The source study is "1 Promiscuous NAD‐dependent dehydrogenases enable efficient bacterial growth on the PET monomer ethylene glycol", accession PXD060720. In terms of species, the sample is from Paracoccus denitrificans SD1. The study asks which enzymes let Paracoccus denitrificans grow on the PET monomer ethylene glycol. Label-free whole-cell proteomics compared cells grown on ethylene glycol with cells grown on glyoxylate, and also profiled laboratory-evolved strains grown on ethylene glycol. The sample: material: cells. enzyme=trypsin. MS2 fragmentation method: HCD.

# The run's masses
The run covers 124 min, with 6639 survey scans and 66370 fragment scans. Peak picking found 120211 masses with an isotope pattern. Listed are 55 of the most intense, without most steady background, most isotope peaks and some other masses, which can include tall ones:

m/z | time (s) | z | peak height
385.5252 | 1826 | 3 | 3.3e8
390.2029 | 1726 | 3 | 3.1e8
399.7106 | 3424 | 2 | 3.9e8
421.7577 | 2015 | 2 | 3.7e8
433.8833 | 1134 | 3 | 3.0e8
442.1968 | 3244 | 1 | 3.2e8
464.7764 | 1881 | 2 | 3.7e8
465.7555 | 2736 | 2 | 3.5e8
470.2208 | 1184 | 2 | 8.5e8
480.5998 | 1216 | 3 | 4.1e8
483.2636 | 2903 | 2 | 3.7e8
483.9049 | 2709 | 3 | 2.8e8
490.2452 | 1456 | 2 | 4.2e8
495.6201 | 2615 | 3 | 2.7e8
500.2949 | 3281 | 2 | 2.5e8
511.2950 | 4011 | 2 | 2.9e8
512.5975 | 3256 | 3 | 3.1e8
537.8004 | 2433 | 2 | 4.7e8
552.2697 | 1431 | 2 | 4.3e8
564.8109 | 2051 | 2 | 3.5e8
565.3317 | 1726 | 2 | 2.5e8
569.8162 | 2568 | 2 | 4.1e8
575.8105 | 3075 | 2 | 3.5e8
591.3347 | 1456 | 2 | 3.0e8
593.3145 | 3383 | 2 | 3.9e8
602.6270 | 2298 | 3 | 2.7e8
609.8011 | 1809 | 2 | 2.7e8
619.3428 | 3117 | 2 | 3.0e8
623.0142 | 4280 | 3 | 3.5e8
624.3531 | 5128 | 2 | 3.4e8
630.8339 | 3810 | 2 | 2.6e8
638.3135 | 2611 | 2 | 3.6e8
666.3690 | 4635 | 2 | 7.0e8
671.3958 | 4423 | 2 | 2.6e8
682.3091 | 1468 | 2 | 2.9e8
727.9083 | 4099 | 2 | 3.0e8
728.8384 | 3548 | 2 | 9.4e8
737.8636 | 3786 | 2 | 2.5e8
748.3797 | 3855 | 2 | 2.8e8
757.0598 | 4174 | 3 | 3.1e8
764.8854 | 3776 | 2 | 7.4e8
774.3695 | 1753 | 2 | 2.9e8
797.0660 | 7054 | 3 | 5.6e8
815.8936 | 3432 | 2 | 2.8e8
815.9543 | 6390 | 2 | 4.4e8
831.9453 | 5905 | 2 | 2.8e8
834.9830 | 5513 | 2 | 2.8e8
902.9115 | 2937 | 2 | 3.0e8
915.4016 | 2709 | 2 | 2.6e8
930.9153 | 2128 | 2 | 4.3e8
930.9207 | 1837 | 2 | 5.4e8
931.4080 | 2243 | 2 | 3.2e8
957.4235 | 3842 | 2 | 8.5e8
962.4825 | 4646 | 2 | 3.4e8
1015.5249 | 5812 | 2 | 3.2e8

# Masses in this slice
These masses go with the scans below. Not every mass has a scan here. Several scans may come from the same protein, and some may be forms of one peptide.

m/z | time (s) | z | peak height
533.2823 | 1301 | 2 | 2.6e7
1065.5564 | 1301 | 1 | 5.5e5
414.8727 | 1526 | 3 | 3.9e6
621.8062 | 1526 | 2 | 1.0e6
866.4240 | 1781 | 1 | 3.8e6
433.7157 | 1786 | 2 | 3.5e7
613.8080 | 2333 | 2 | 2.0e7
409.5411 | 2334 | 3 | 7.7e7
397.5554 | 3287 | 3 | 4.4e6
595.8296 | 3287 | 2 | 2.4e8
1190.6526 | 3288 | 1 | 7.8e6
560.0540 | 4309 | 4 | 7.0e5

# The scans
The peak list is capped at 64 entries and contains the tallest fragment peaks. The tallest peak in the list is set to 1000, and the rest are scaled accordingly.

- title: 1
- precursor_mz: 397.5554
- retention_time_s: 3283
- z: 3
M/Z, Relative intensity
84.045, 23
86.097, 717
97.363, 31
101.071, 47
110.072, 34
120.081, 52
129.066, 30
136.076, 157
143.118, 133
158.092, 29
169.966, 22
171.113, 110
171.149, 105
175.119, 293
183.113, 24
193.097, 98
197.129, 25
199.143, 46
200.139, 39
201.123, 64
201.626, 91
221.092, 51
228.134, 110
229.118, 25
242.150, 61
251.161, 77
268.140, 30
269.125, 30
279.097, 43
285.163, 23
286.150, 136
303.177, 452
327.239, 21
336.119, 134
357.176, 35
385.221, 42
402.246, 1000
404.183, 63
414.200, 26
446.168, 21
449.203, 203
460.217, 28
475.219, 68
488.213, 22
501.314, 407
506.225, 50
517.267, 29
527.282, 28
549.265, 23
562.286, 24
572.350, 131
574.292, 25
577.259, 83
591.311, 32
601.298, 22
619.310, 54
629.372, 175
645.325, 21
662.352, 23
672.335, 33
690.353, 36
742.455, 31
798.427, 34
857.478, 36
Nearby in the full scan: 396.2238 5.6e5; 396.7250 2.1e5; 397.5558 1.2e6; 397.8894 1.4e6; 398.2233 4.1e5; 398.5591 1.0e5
Proposed peptide: IGYDLGAVVQR - 0.99
Protein: Dihydrolipoyl dehydrogenase (Pden_0611, A1AZM9)
Annotated peaks: 84.045 -> imm. Q-NH3 | 86.097 -> imm. L/I | 101.071 -> imm. Q | 129.066 -> internal-GA | 136.076 -> imm. Y | 143.118 -> a2+ | 158.092 -> y1-NH3+ | 171.113 -> b2+ | 171.149 -> internal-VV-CO | 175.119 -> y1+ | 193.097 -> internal-GY-CO | 199.143 -> internal-VV | 200.139 -> internal-VQ-CO | 201.123 -> internal-DL-CO | 201.626 -> y3++ | 221.092 -> internal-GY | 228.134 -> internal-VQ | 229.118 -> internal-DL | 242.150 -> internal-LGA | 251.161 -> y4++ | 279.097 -> internal-YD | 286.150 -> y2-NH3+ | 303.177 -> y2+ | 336.119 -> internal-GYD | 357.176 -> internal-DLGA | 385.221 -> y3-NH3+ | 402.246 -> y3+ | 449.203 -> b4+ | 501.314 -> y4+ | 562.286 -> b5+ | 572.350 -> y5+ | 591.311 -> a6+ | 601.298 -> b6-H2O+ | 619.310 -> b6+ | 629.372 -> y6+ | 672.335 -> b7-H2O+ | 742.455 -> y7+ | 857.478 -> y8+

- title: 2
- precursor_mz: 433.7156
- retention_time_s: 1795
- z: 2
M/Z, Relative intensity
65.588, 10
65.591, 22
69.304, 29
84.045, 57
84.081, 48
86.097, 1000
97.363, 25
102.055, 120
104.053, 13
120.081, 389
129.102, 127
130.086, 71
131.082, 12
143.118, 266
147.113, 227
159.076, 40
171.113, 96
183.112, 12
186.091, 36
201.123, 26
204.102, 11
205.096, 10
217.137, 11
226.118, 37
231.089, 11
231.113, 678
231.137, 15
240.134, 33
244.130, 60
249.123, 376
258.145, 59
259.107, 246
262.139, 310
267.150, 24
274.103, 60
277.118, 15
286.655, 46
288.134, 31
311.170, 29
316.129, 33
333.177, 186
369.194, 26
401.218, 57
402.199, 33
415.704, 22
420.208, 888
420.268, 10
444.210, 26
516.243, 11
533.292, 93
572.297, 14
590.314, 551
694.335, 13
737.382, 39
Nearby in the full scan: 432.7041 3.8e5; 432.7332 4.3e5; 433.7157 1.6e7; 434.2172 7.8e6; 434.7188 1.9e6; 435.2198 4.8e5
Proposed peptide: EFGLSADK - 0.99
Protein: Dihydrolipoyl dehydrogenase (Pden_0611, A1AZM9)
Annotated peaks: 84.045 -> imm. E-H2O | 84.081 -> imm. K-NH3 | 86.097 -> imm. L/I | 102.055 -> a1+ | 120.081 -> imm. F | 129.102 -> y1-H2O+ | 130.086 -> y1-NH3+ | 131.082 -> internal-SA-CO | 143.118 -> internal-GL-CO | 147.113 -> y1+ | 159.076 -> internal-SA | 171.113 -> internal-GL | 183.112 -> internal-LS-H2O | 201.123 -> internal-LS | 205.096 -> internal-FG | 244.130 -> y2-H2O+ | 249.123 -> a2+ | 258.145 -> y5-H2O++ | 259.107 -> b2-H2O+ | 262.139 -> y2+ | 267.150 -> y5++ | 274.103 -> internal-SAD | 277.118 -> b2+ | 286.655 -> y6-H2O++ | 316.129 -> b3-H2O+ | 333.177 -> y3+ | 369.194 -> y7++ | 402.199 -> y4-H2O+ | 420.208 -> y4+ | 516.243 -> b5-H2O+ | 533.292 -> y5+ | 572.297 -> y6-H2O+ | 590.314 -> y6+ | 737.382 -> y7+

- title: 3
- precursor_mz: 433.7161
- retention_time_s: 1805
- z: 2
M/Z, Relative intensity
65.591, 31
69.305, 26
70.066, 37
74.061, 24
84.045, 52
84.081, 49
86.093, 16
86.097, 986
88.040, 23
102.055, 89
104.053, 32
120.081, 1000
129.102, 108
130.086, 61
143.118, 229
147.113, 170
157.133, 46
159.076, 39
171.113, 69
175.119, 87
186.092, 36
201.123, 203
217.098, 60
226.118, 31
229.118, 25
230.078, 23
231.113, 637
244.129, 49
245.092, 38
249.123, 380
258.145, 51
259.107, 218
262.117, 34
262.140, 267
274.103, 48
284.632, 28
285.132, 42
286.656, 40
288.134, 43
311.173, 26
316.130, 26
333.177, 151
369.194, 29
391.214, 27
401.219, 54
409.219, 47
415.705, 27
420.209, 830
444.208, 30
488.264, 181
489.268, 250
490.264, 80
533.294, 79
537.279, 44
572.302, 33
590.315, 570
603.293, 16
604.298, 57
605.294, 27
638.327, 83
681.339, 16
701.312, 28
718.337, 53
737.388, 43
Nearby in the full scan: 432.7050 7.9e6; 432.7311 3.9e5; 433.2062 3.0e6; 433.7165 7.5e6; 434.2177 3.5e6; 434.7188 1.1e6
The same precursor as scan 2 and at about the same time. Shared peaks include scan 2's y1+, y2+, y3+, y4+, y5+, y6+, y7+ and y7++.
Proposed peptide: EFGLSADK - 0.99
Protein: Dihydrolipoyl dehydrogenase (Pden_0611, A1AZM9)
Annotated peaks: 84.045 -> imm. E-H2O | 84.081 -> imm. K-NH3 | 86.097 -> imm. L/I | 88.040 -> imm. D | 102.055 -> a1+ | 120.081 -> imm. F | 129.102 -> y1-H2O+ | 130.086 -> y1-NH3+ | 143.118 -> internal-GL-CO | 147.113 -> y1+ | 159.076 -> internal-SA | 171.113 -> internal-GL | 201.123 -> internal-LS | 244.129 -> y2-H2O+ | 249.123 -> a2+ | 258.145 -> y5-H2O++ | 259.107 -> b2-H2O+ | 262.140 -> y2+ | 274.103 -> internal-SAD | 286.656 -> y6-H2O++ | 316.130 -> b3-H2O+ | 333.177 -> y3+ | 369.194 -> y7++ | 420.209 -> y4+ | 533.294 -> y5+ | 572.302 -> y6-H2O+ | 590.315 -> y6+ | 605.294 -> b6+ | 737.388 -> y7+

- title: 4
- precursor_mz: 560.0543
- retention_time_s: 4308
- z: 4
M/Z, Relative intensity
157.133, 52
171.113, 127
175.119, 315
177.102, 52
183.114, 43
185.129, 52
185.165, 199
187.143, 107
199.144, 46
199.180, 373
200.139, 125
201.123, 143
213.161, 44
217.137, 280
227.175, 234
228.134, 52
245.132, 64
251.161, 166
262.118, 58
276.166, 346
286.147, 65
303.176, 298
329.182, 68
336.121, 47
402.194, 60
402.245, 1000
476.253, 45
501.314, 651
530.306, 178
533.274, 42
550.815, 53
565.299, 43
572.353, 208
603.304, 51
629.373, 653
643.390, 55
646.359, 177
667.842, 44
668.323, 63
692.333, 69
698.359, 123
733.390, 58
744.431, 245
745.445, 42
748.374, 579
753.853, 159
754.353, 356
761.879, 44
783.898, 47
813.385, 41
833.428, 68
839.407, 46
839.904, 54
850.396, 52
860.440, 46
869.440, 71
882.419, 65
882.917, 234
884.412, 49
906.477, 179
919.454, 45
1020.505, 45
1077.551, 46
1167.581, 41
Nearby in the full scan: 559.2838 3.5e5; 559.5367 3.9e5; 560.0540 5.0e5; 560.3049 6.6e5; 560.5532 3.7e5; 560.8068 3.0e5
Compared with scan 1, this peptide measures about 1046.54 Da heavier. Shared peaks include that scan's y1+, y2+, y3+, y4+, y4++, y5+ and y6+.
Proposed peptide: AKEFGLSADKIGYDLGAVVQR - 0.99
Protein: Dihydrolipoyl dehydrogenase (Pden_0611, A1AZM9)
Annotated peaks: 171.113 -> internal-GL | 175.119 -> y1+ | 183.114 -> b2-NH3+ | 199.144 -> internal-VV | 200.139 -> b2+ | 201.123 -> internal-LS | 228.134 -> internal-VQ | 251.161 -> y4++ | 286.147 -> y2-NH3+ | 303.176 -> y2+ | 329.182 -> b3+ | 336.121 -> internal-GYD | 402.245 -> y3+ | 476.253 -> b4+ | 501.314 -> y4+ | 533.274 -> b5+ | 572.353 -> y5+ | 629.373 -> y6+ | 646.359 -> b6+ | 733.390 -> b7+ | 748.374 -> b14++ | 833.428 -> b16++ | 860.440 -> b17-NH3++ | 919.454 -> b9+
Another precursor seems to contribute: GFGLTLGNALR (2+, m/z 559.82): 262.118 -> b3+ | 530.306 -> y5+ | 643.390 -> y6+ | 744.431 -> y7+

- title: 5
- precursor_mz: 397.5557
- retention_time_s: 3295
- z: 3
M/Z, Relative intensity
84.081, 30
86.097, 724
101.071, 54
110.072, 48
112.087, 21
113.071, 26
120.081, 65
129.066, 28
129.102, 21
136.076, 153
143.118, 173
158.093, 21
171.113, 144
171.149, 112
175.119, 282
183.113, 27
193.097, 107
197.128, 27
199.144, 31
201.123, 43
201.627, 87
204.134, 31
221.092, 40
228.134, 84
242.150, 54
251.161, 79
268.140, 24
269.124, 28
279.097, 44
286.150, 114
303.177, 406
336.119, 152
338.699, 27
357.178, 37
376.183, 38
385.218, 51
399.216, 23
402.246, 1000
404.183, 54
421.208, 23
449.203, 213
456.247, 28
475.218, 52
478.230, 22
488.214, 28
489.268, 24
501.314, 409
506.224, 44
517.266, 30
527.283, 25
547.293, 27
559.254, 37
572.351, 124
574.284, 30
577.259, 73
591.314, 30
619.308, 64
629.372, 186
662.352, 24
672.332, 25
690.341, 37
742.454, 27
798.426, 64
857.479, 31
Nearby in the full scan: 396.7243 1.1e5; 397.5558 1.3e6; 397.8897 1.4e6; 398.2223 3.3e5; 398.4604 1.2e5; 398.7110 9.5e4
The same precursor as scan 1 and at about the same time. Recurring here: that scan's y3+, y3++, y4+, y4++, y5+, y6+, y7+ and y8+.
Proposed peptide: IGYDLGAVVQR - 0.99
Protein: Dihydrolipoyl dehydrogenase (Pden_0611, A1AZM9)
Annotated peaks: 86.097 -> imm. L/I | 101.071 -> imm. Q | 112.087 -> imm. R-NH3 | 129.066 -> internal-GA | 136.076 -> imm. Y | 143.118 -> a2+ | 158.093 -> y1-NH3+ | 171.113 -> b2+ | 171.149 -> internal-VV-CO | 175.119 -> y1+ | 193.097 -> internal-GY-CO | 199.144 -> internal-VV | 201.627 -> y3++ | 221.092 -> internal-GY | 228.134 -> internal-VQ | 242.150 -> internal-LGA | 251.161 -> y4++ | 279.097 -> internal-YD | 286.150 -> y2-NH3+ | 303.177 -> y2+ | 336.119 -> internal-GYD | 357.178 -> internal-DLGA | 385.218 -> y3-NH3+ | 402.246 -> y3+ | 421.208 -> a4+ | 449.203 -> b4+ | 501.314 -> y4+ | 572.351 -> y5+ | 591.314 -> a6+ | 619.308 -> b6+ | 629.372 -> y6+ | 662.352 -> a7+ | 672.332 -> b7-H2O+ | 690.341 -> b7+ | 742.454 -> y7+ | 857.479 -> y8+

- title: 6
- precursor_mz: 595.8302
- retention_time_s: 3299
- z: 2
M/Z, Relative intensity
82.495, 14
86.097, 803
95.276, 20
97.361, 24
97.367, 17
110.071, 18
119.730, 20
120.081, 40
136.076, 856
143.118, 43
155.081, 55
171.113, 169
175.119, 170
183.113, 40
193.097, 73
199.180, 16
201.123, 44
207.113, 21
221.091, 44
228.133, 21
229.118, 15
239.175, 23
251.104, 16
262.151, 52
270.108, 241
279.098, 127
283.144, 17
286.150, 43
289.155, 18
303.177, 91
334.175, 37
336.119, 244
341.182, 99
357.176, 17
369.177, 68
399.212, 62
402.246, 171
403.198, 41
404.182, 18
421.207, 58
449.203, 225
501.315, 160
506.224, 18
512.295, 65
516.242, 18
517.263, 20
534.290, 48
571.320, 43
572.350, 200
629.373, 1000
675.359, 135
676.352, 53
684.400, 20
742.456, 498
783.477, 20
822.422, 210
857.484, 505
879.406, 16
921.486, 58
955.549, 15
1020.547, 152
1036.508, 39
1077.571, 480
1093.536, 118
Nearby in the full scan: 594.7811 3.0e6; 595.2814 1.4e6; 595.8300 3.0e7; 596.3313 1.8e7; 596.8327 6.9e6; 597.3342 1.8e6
The same neutral mass as scan 5, in a different charge state and at about the same time. The peaks in common include that scan's y1+, y2+, y3+, y4+, y5+, y6+, y7+ and y8+.
Proposed peptide: IGYDLGAVVQR - 0.99
Protein: Dihydrolipoyl dehydrogenase (Pden_0611, A1AZM9)
Annotated peaks: 86.097 -> imm. L/I | 136.076 -> imm. Y | 143.118 -> a2+ | 171.113 -> b2+ | 175.119 -> y1+ | 193.097 -> internal-GY-CO | 201.123 -> internal-DL-CO | 221.091 -> internal-GY | 228.133 -> internal-VQ | 229.118 -> internal-DL | 251.104 -> internal-YD-CO | 279.098 -> internal-YD | 286.150 -> y2-NH3+ | 303.177 -> y2+ | 334.175 -> b3+ | 336.119 -> internal-GYD | 357.176 -> internal-DLGA | 402.246 -> y3+ | 421.207 -> a4+ | 449.203 -> b4+ | 501.315 -> y4+ | 572.350 -> y5+ | 629.373 -> y6+ | 742.456 -> y7+ | 857.484 -> y8+ | 1020.547 -> y9+ | 1077.571 -> y10+

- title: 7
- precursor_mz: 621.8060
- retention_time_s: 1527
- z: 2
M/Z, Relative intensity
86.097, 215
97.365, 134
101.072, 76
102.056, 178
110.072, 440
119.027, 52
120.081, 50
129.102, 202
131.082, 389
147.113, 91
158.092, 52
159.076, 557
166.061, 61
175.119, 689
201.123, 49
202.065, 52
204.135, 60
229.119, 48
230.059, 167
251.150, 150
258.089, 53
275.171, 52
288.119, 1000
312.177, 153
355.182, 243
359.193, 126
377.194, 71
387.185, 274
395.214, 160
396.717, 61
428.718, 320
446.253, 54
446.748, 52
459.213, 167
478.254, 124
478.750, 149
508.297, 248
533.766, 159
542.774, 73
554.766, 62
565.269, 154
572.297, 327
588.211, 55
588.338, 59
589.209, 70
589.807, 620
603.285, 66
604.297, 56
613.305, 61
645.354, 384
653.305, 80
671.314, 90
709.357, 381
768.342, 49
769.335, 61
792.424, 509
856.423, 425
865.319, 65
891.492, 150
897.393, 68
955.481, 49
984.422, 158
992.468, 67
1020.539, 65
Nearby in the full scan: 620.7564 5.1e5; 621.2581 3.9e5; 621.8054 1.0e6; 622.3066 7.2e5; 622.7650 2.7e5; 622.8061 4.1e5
Proposed peptide: SAEVFHLM[+15.9949]HR - 0.99
Protein: Dihydrolipoyl dehydrogenase (Pden_0611, A1AZM9)
Annotated peaks: 86.097 -> imm. L/I | 102.056 -> imm. E | 110.072 -> imm. H | 120.081 -> imm. F | 131.082 -> a2+ | 158.092 -> y1-NH3+ | 159.076 -> b2+ | 175.119 -> y1+ | 201.123 -> internal-EV-CO | 229.119 -> internal-EV | 251.150 -> internal-HL | 288.119 -> b3+ | 312.177 -> y2+ | 355.182 -> y5++ | 359.193 -> a4+ | 387.185 -> b4+ | 395.214 -> y3-CH4SO+ | 396.717 -> y6-CH4SO++ | 428.718 -> y6++ | 446.253 -> y7-CH4SO++ | 459.213 -> y3+ | 478.254 -> y7++ | 508.297 -> y4-CH4SO+ | 533.766 -> y8-H2O++ | 542.774 -> y8++ | 572.297 -> y4+ | 589.807 -> parent-CH4SO++ | 645.354 -> y5-CH4SO+ | 653.305 -> b6-H2O+ | 671.314 -> b6+ | 709.357 -> y5+ | 792.424 -> y6-CH4SO+ | 856.423 -> y6+ | 891.492 -> y7-CH4SO+ | 1020.539 -> y8-CH4SO+

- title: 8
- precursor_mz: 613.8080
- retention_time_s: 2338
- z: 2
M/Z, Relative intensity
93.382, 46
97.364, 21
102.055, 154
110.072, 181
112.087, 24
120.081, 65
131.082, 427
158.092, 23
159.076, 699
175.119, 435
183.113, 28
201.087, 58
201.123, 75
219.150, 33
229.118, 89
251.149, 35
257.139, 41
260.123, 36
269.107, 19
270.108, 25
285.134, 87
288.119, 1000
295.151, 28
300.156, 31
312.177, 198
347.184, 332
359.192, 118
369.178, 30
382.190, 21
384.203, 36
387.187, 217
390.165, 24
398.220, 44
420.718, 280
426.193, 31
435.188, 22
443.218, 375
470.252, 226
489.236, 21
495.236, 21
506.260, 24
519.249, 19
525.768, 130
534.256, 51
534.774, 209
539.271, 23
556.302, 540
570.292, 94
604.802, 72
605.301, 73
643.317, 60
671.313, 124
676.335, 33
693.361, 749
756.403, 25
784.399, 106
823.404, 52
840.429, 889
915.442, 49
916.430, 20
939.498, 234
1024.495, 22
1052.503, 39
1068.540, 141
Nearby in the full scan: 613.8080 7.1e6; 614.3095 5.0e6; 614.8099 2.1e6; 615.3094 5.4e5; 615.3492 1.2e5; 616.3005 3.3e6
Relative to scan 7, the neutral mass is about 16.00 Da lighter. Recurring here: that scan's b2+, b3+, b4+, b6+, y1+ and y2+. Shifted by that mass, divided by the ion's charge: scan 7's y3+ to 443.218, y4+ to 556.302, y5+ to 693.361, y5++ to 347.184, y6+ to 840.429.
Proposed peptide: SAEVFHLMHR - 0.99
Protein: Dihydrolipoyl dehydrogenase (Pden_0611, A1AZM9)
Annotated peaks: 102.055 -> imm. E | 110.072 -> imm. H | 112.087 -> imm. R-NH3 | 120.081 -> imm. F | 131.082 -> a2+ | 158.092 -> y1-NH3+ | 159.076 -> b2+ | 175.119 -> y1+ | 201.087 -> internal-AE | 201.123 -> internal-EV-CO | 229.118 -> internal-EV | 251.149 -> internal-HL | 257.139 -> internal-FH-CO | 260.123 -> a3+ | 269.107 -> internal-MH | 270.108 -> b3-H2O+ | 285.134 -> internal-FH | 288.119 -> b3+ | 295.151 -> y2-NH3+ | 300.156 -> internal-AEV | 312.177 -> y2+ | 347.184 -> y5++ | 359.192 -> a4+ | 369.178 -> b4-H2O+ | 382.190 -> internal-HLM | 384.203 -> internal-VFH | 387.187 -> b4+ | 398.220 -> internal-FHL | 420.718 -> y6++ | 426.193 -> y3-NH3+ | 443.218 -> y3+ | 470.252 -> y7++ | 506.260 -> a5+ | 519.249 -> internal-HLMH | 525.768 -> y8-H2O++ | 534.256 -> b5+ | 534.774 -> y8++ | 539.271 -> y4-NH3+ | 556.302 -> y4+ | 570.292 -> y9++ | 604.802 -> parent-H2O++ | 605.301 -> parent-H2O++ isotope | 643.317 -> a6+ | 671.313 -> b6+ | 676.335 -> y5-NH3+ | 693.361 -> y5+ | 756.403 -> a7+ | 784.399 -> b7+ | 823.404 -> y6-NH3+ | 840.429 -> y6+ | 915.442 -> b8+ | 939.498 -> y7+ | 1052.503 -> b9+ | 1068.540 -> y8+

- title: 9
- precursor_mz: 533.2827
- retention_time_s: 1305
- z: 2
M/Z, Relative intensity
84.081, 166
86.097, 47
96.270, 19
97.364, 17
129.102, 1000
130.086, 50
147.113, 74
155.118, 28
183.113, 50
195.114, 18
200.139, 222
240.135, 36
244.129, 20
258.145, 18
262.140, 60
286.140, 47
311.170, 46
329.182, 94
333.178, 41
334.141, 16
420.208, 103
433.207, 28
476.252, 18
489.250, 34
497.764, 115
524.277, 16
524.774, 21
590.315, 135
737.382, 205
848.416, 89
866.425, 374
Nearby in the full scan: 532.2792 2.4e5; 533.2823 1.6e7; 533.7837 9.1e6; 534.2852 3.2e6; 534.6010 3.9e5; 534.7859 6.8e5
Relative to scan 3, the neutral mass is about 199.13 Da heavier. Shared peaks include that scan's y1+, y2+, y3+, y4+, y6+ and y7+.
Proposed peptide: AKEFGLSADK - 0.99
Protein: Dihydrolipoyl dehydrogenase (Pden_0611, A1AZM9)
Annotated peaks: 84.081 -> imm. K-NH3 | 86.097 -> imm. L/I | 129.102 -> y1-H2O+ | 130.086 -> y1-NH3+ | 147.113 -> y1+ | 183.113 -> b2-NH3+ | 200.139 -> b2+ | 244.129 -> y2-H2O+ | 258.145 -> y5-H2O++ | 262.140 -> y2+ | 311.170 -> b3-H2O+ | 329.182 -> b3+ | 333.178 -> y3+ | 334.141 -> internal-EFG | 420.208 -> y4+ | 476.252 -> b4+ | 489.250 -> y9-NH3++ | 497.764 -> y9++ | 524.277 -> parent-H2O++ | 524.774 -> parent-NH3++ | 590.315 -> y6+ | 737.382 -> y7+ | 848.416 -> y8-H2O+ | 866.425 -> y8+

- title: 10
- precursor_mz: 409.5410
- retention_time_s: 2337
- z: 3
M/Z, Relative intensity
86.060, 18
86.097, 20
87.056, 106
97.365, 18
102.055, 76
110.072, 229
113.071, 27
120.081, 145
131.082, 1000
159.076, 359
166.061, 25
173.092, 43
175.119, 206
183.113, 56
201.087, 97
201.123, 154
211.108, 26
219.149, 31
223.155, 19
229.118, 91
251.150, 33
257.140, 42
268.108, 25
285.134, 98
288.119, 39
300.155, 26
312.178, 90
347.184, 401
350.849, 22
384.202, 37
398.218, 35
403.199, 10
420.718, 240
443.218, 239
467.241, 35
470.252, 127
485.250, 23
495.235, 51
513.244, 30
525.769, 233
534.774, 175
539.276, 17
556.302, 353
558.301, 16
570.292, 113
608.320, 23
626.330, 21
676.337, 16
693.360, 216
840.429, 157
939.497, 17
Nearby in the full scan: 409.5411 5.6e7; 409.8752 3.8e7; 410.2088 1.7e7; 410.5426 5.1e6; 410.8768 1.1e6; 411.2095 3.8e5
The same neutral mass as scan 8, at another charge and at about the same time. Recurring here: scan 8's y5+, y5++, y6+, y6++, y7+, y7++, y8++ and y9++.
Proposed peptide: SAEVFHLMHR - 0.99
Protein: Dihydrolipoyl dehydrogenase (Pden_0611, A1AZM9)
Annotated peaks: 86.097 -> imm. L/I | 102.055 -> imm. E | 110.072 -> imm. H | 120.081 -> imm. F | 131.082 -> a2+ | 159.076 -> b2+ | 173.092 -> internal-AE-CO | 175.119 -> y1+ | 201.087 -> internal-AE | 201.123 -> internal-EV-CO | 211.108 -> internal-EV-H2O | 223.155 -> internal-HL-CO | 229.118 -> internal-EV | 251.150 -> internal-HL | 257.140 -> internal-FH-CO | 285.134 -> internal-FH | 288.119 -> b3+ | 300.155 -> internal-AEV | 312.178 -> y2+ | 347.184 -> y5++ | 384.202 -> internal-VFH | 398.218 -> internal-FHL | 420.718 -> y6++ | 443.218 -> y3+ | 470.252 -> y7++ | 513.244 -> internal-EVFH | 525.769 -> y8-H2O++ | 534.774 -> y8++ | 539.276 -> y4-NH3+ | 556.302 -> y4+ | 570.292 -> y9++ | 676.337 -> y5-NH3+ | 693.360 -> y5+ | 840.429 -> y6+ | 939.497 -> y7+

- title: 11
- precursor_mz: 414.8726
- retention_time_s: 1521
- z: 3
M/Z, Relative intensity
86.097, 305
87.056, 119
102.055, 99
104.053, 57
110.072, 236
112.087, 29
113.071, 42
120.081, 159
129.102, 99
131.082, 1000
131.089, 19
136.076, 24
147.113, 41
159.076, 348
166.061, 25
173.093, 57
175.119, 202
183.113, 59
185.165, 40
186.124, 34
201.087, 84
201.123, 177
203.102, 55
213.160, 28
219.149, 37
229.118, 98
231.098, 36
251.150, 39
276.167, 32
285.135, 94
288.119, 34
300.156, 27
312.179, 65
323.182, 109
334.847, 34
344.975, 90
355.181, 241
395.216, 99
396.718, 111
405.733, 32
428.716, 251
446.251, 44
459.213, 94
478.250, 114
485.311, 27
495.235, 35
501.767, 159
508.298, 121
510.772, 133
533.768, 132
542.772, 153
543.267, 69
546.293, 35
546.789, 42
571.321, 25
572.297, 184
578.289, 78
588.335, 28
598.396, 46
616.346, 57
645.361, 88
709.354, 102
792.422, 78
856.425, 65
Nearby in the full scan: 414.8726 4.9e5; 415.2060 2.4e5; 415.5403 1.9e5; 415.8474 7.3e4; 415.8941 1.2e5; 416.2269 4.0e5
Same neutral mass as scan 7, in a different charge state and at about the same time. Recurring here: scan 7's y3+, y4+, y5+, y5++, y6+, y6++, y7++ and y8++.
Proposed peptide: SAEVFHLM[+15.9949]HR - 0.99
Protein: Dihydrolipoyl dehydrogenase (Pden_0611, A1AZM9)
Annotated peaks: 86.097 -> imm. L/I | 102.055 -> imm. E | 104.053 -> imm. M | 110.072 -> imm. H | 112.087 -> imm. R-NH3 | 120.081 -> imm. F | 131.082 -> a2+ | 159.076 -> b2+ | 173.093 -> internal-AE-CO | 175.119 -> y1+ | 201.087 -> internal-AE | 201.123 -> internal-EV-CO | 229.118 -> internal-EV | 251.150 -> internal-HL | 285.135 -> internal-FH | 288.119 -> b3+ | 300.156 -> internal-AEV | 312.179 -> y2+ | 323.182 -> y5-CH4SO++ | 355.181 -> y5++ | 395.216 -> y3-CH4SO+ | 396.718 -> y6-CH4SO++ | 428.716 -> y6++ | 446.251 -> y7-CH4SO++ | 459.213 -> y3+ | 478.250 -> y7++ | 508.298 -> y4-CH4SO+ | 510.772 -> y8-CH4SO++ | 533.768 -> y8-H2O++ | 542.772 -> y8++ | 546.293 -> y9-CH4SO++ | 546.789 -> y9-CH4SO++ isotope | 572.297 -> y4+ | 578.289 -> y9++ | 645.361 -> y5-CH4SO+ | 709.354 -> y5+ | 792.422 -> y6-CH4SO+ | 856.425 -> y6+

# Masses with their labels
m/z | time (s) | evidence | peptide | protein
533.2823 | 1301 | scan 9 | AKEFGLSADK | Dihydrolipoyl dehydrogenase (A1AZM9)
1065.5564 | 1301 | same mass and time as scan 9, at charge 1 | AKEFGLSADK | Dihydrolipoyl dehydrogenase (A1AZM9)
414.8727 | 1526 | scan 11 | SAEVFHLM[+15.9949]HR | Dihydrolipoyl dehydrogenase (A1AZM9)
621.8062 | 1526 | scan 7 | SAEVFHLM[+15.9949]HR | Dihydrolipoyl dehydrogenase (A1AZM9)
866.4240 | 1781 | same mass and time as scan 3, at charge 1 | EFGLSADK | Dihydrolipoyl dehydrogenase (A1AZM9)
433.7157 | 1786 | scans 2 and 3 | EFGLSADK | Dihydrolipoyl dehydrogenase (A1AZM9)
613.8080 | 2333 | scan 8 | SAEVFHLMHR | Dihydrolipoyl dehydrogenase (A1AZM9)
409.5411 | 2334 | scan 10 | SAEVFHLMHR | Dihydrolipoyl dehydrogenase (A1AZM9)
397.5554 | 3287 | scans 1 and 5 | IGYDLGAVVQR | Dihydrolipoyl dehydrogenase (A1AZM9)
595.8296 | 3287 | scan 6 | IGYDLGAVVQR | Dihydrolipoyl dehydrogenase (A1AZM9)
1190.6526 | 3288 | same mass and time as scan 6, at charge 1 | IGYDLGAVVQR | Dihydrolipoyl dehydrogenase (A1AZM9)
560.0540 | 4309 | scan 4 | AKEFGLSADKIGYDLGAVVQR | Dihydrolipoyl dehydrogenase (A1AZM9)

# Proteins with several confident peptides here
- Scans 1, 2, 3, 4, 5, 6, 7, 8, 9, 10 and 11: 5 peptides of Dihydrolipoyl dehydrogenase (Pden_0611, A1AZM9). These scans cover residues 56-86 of its 463 residues.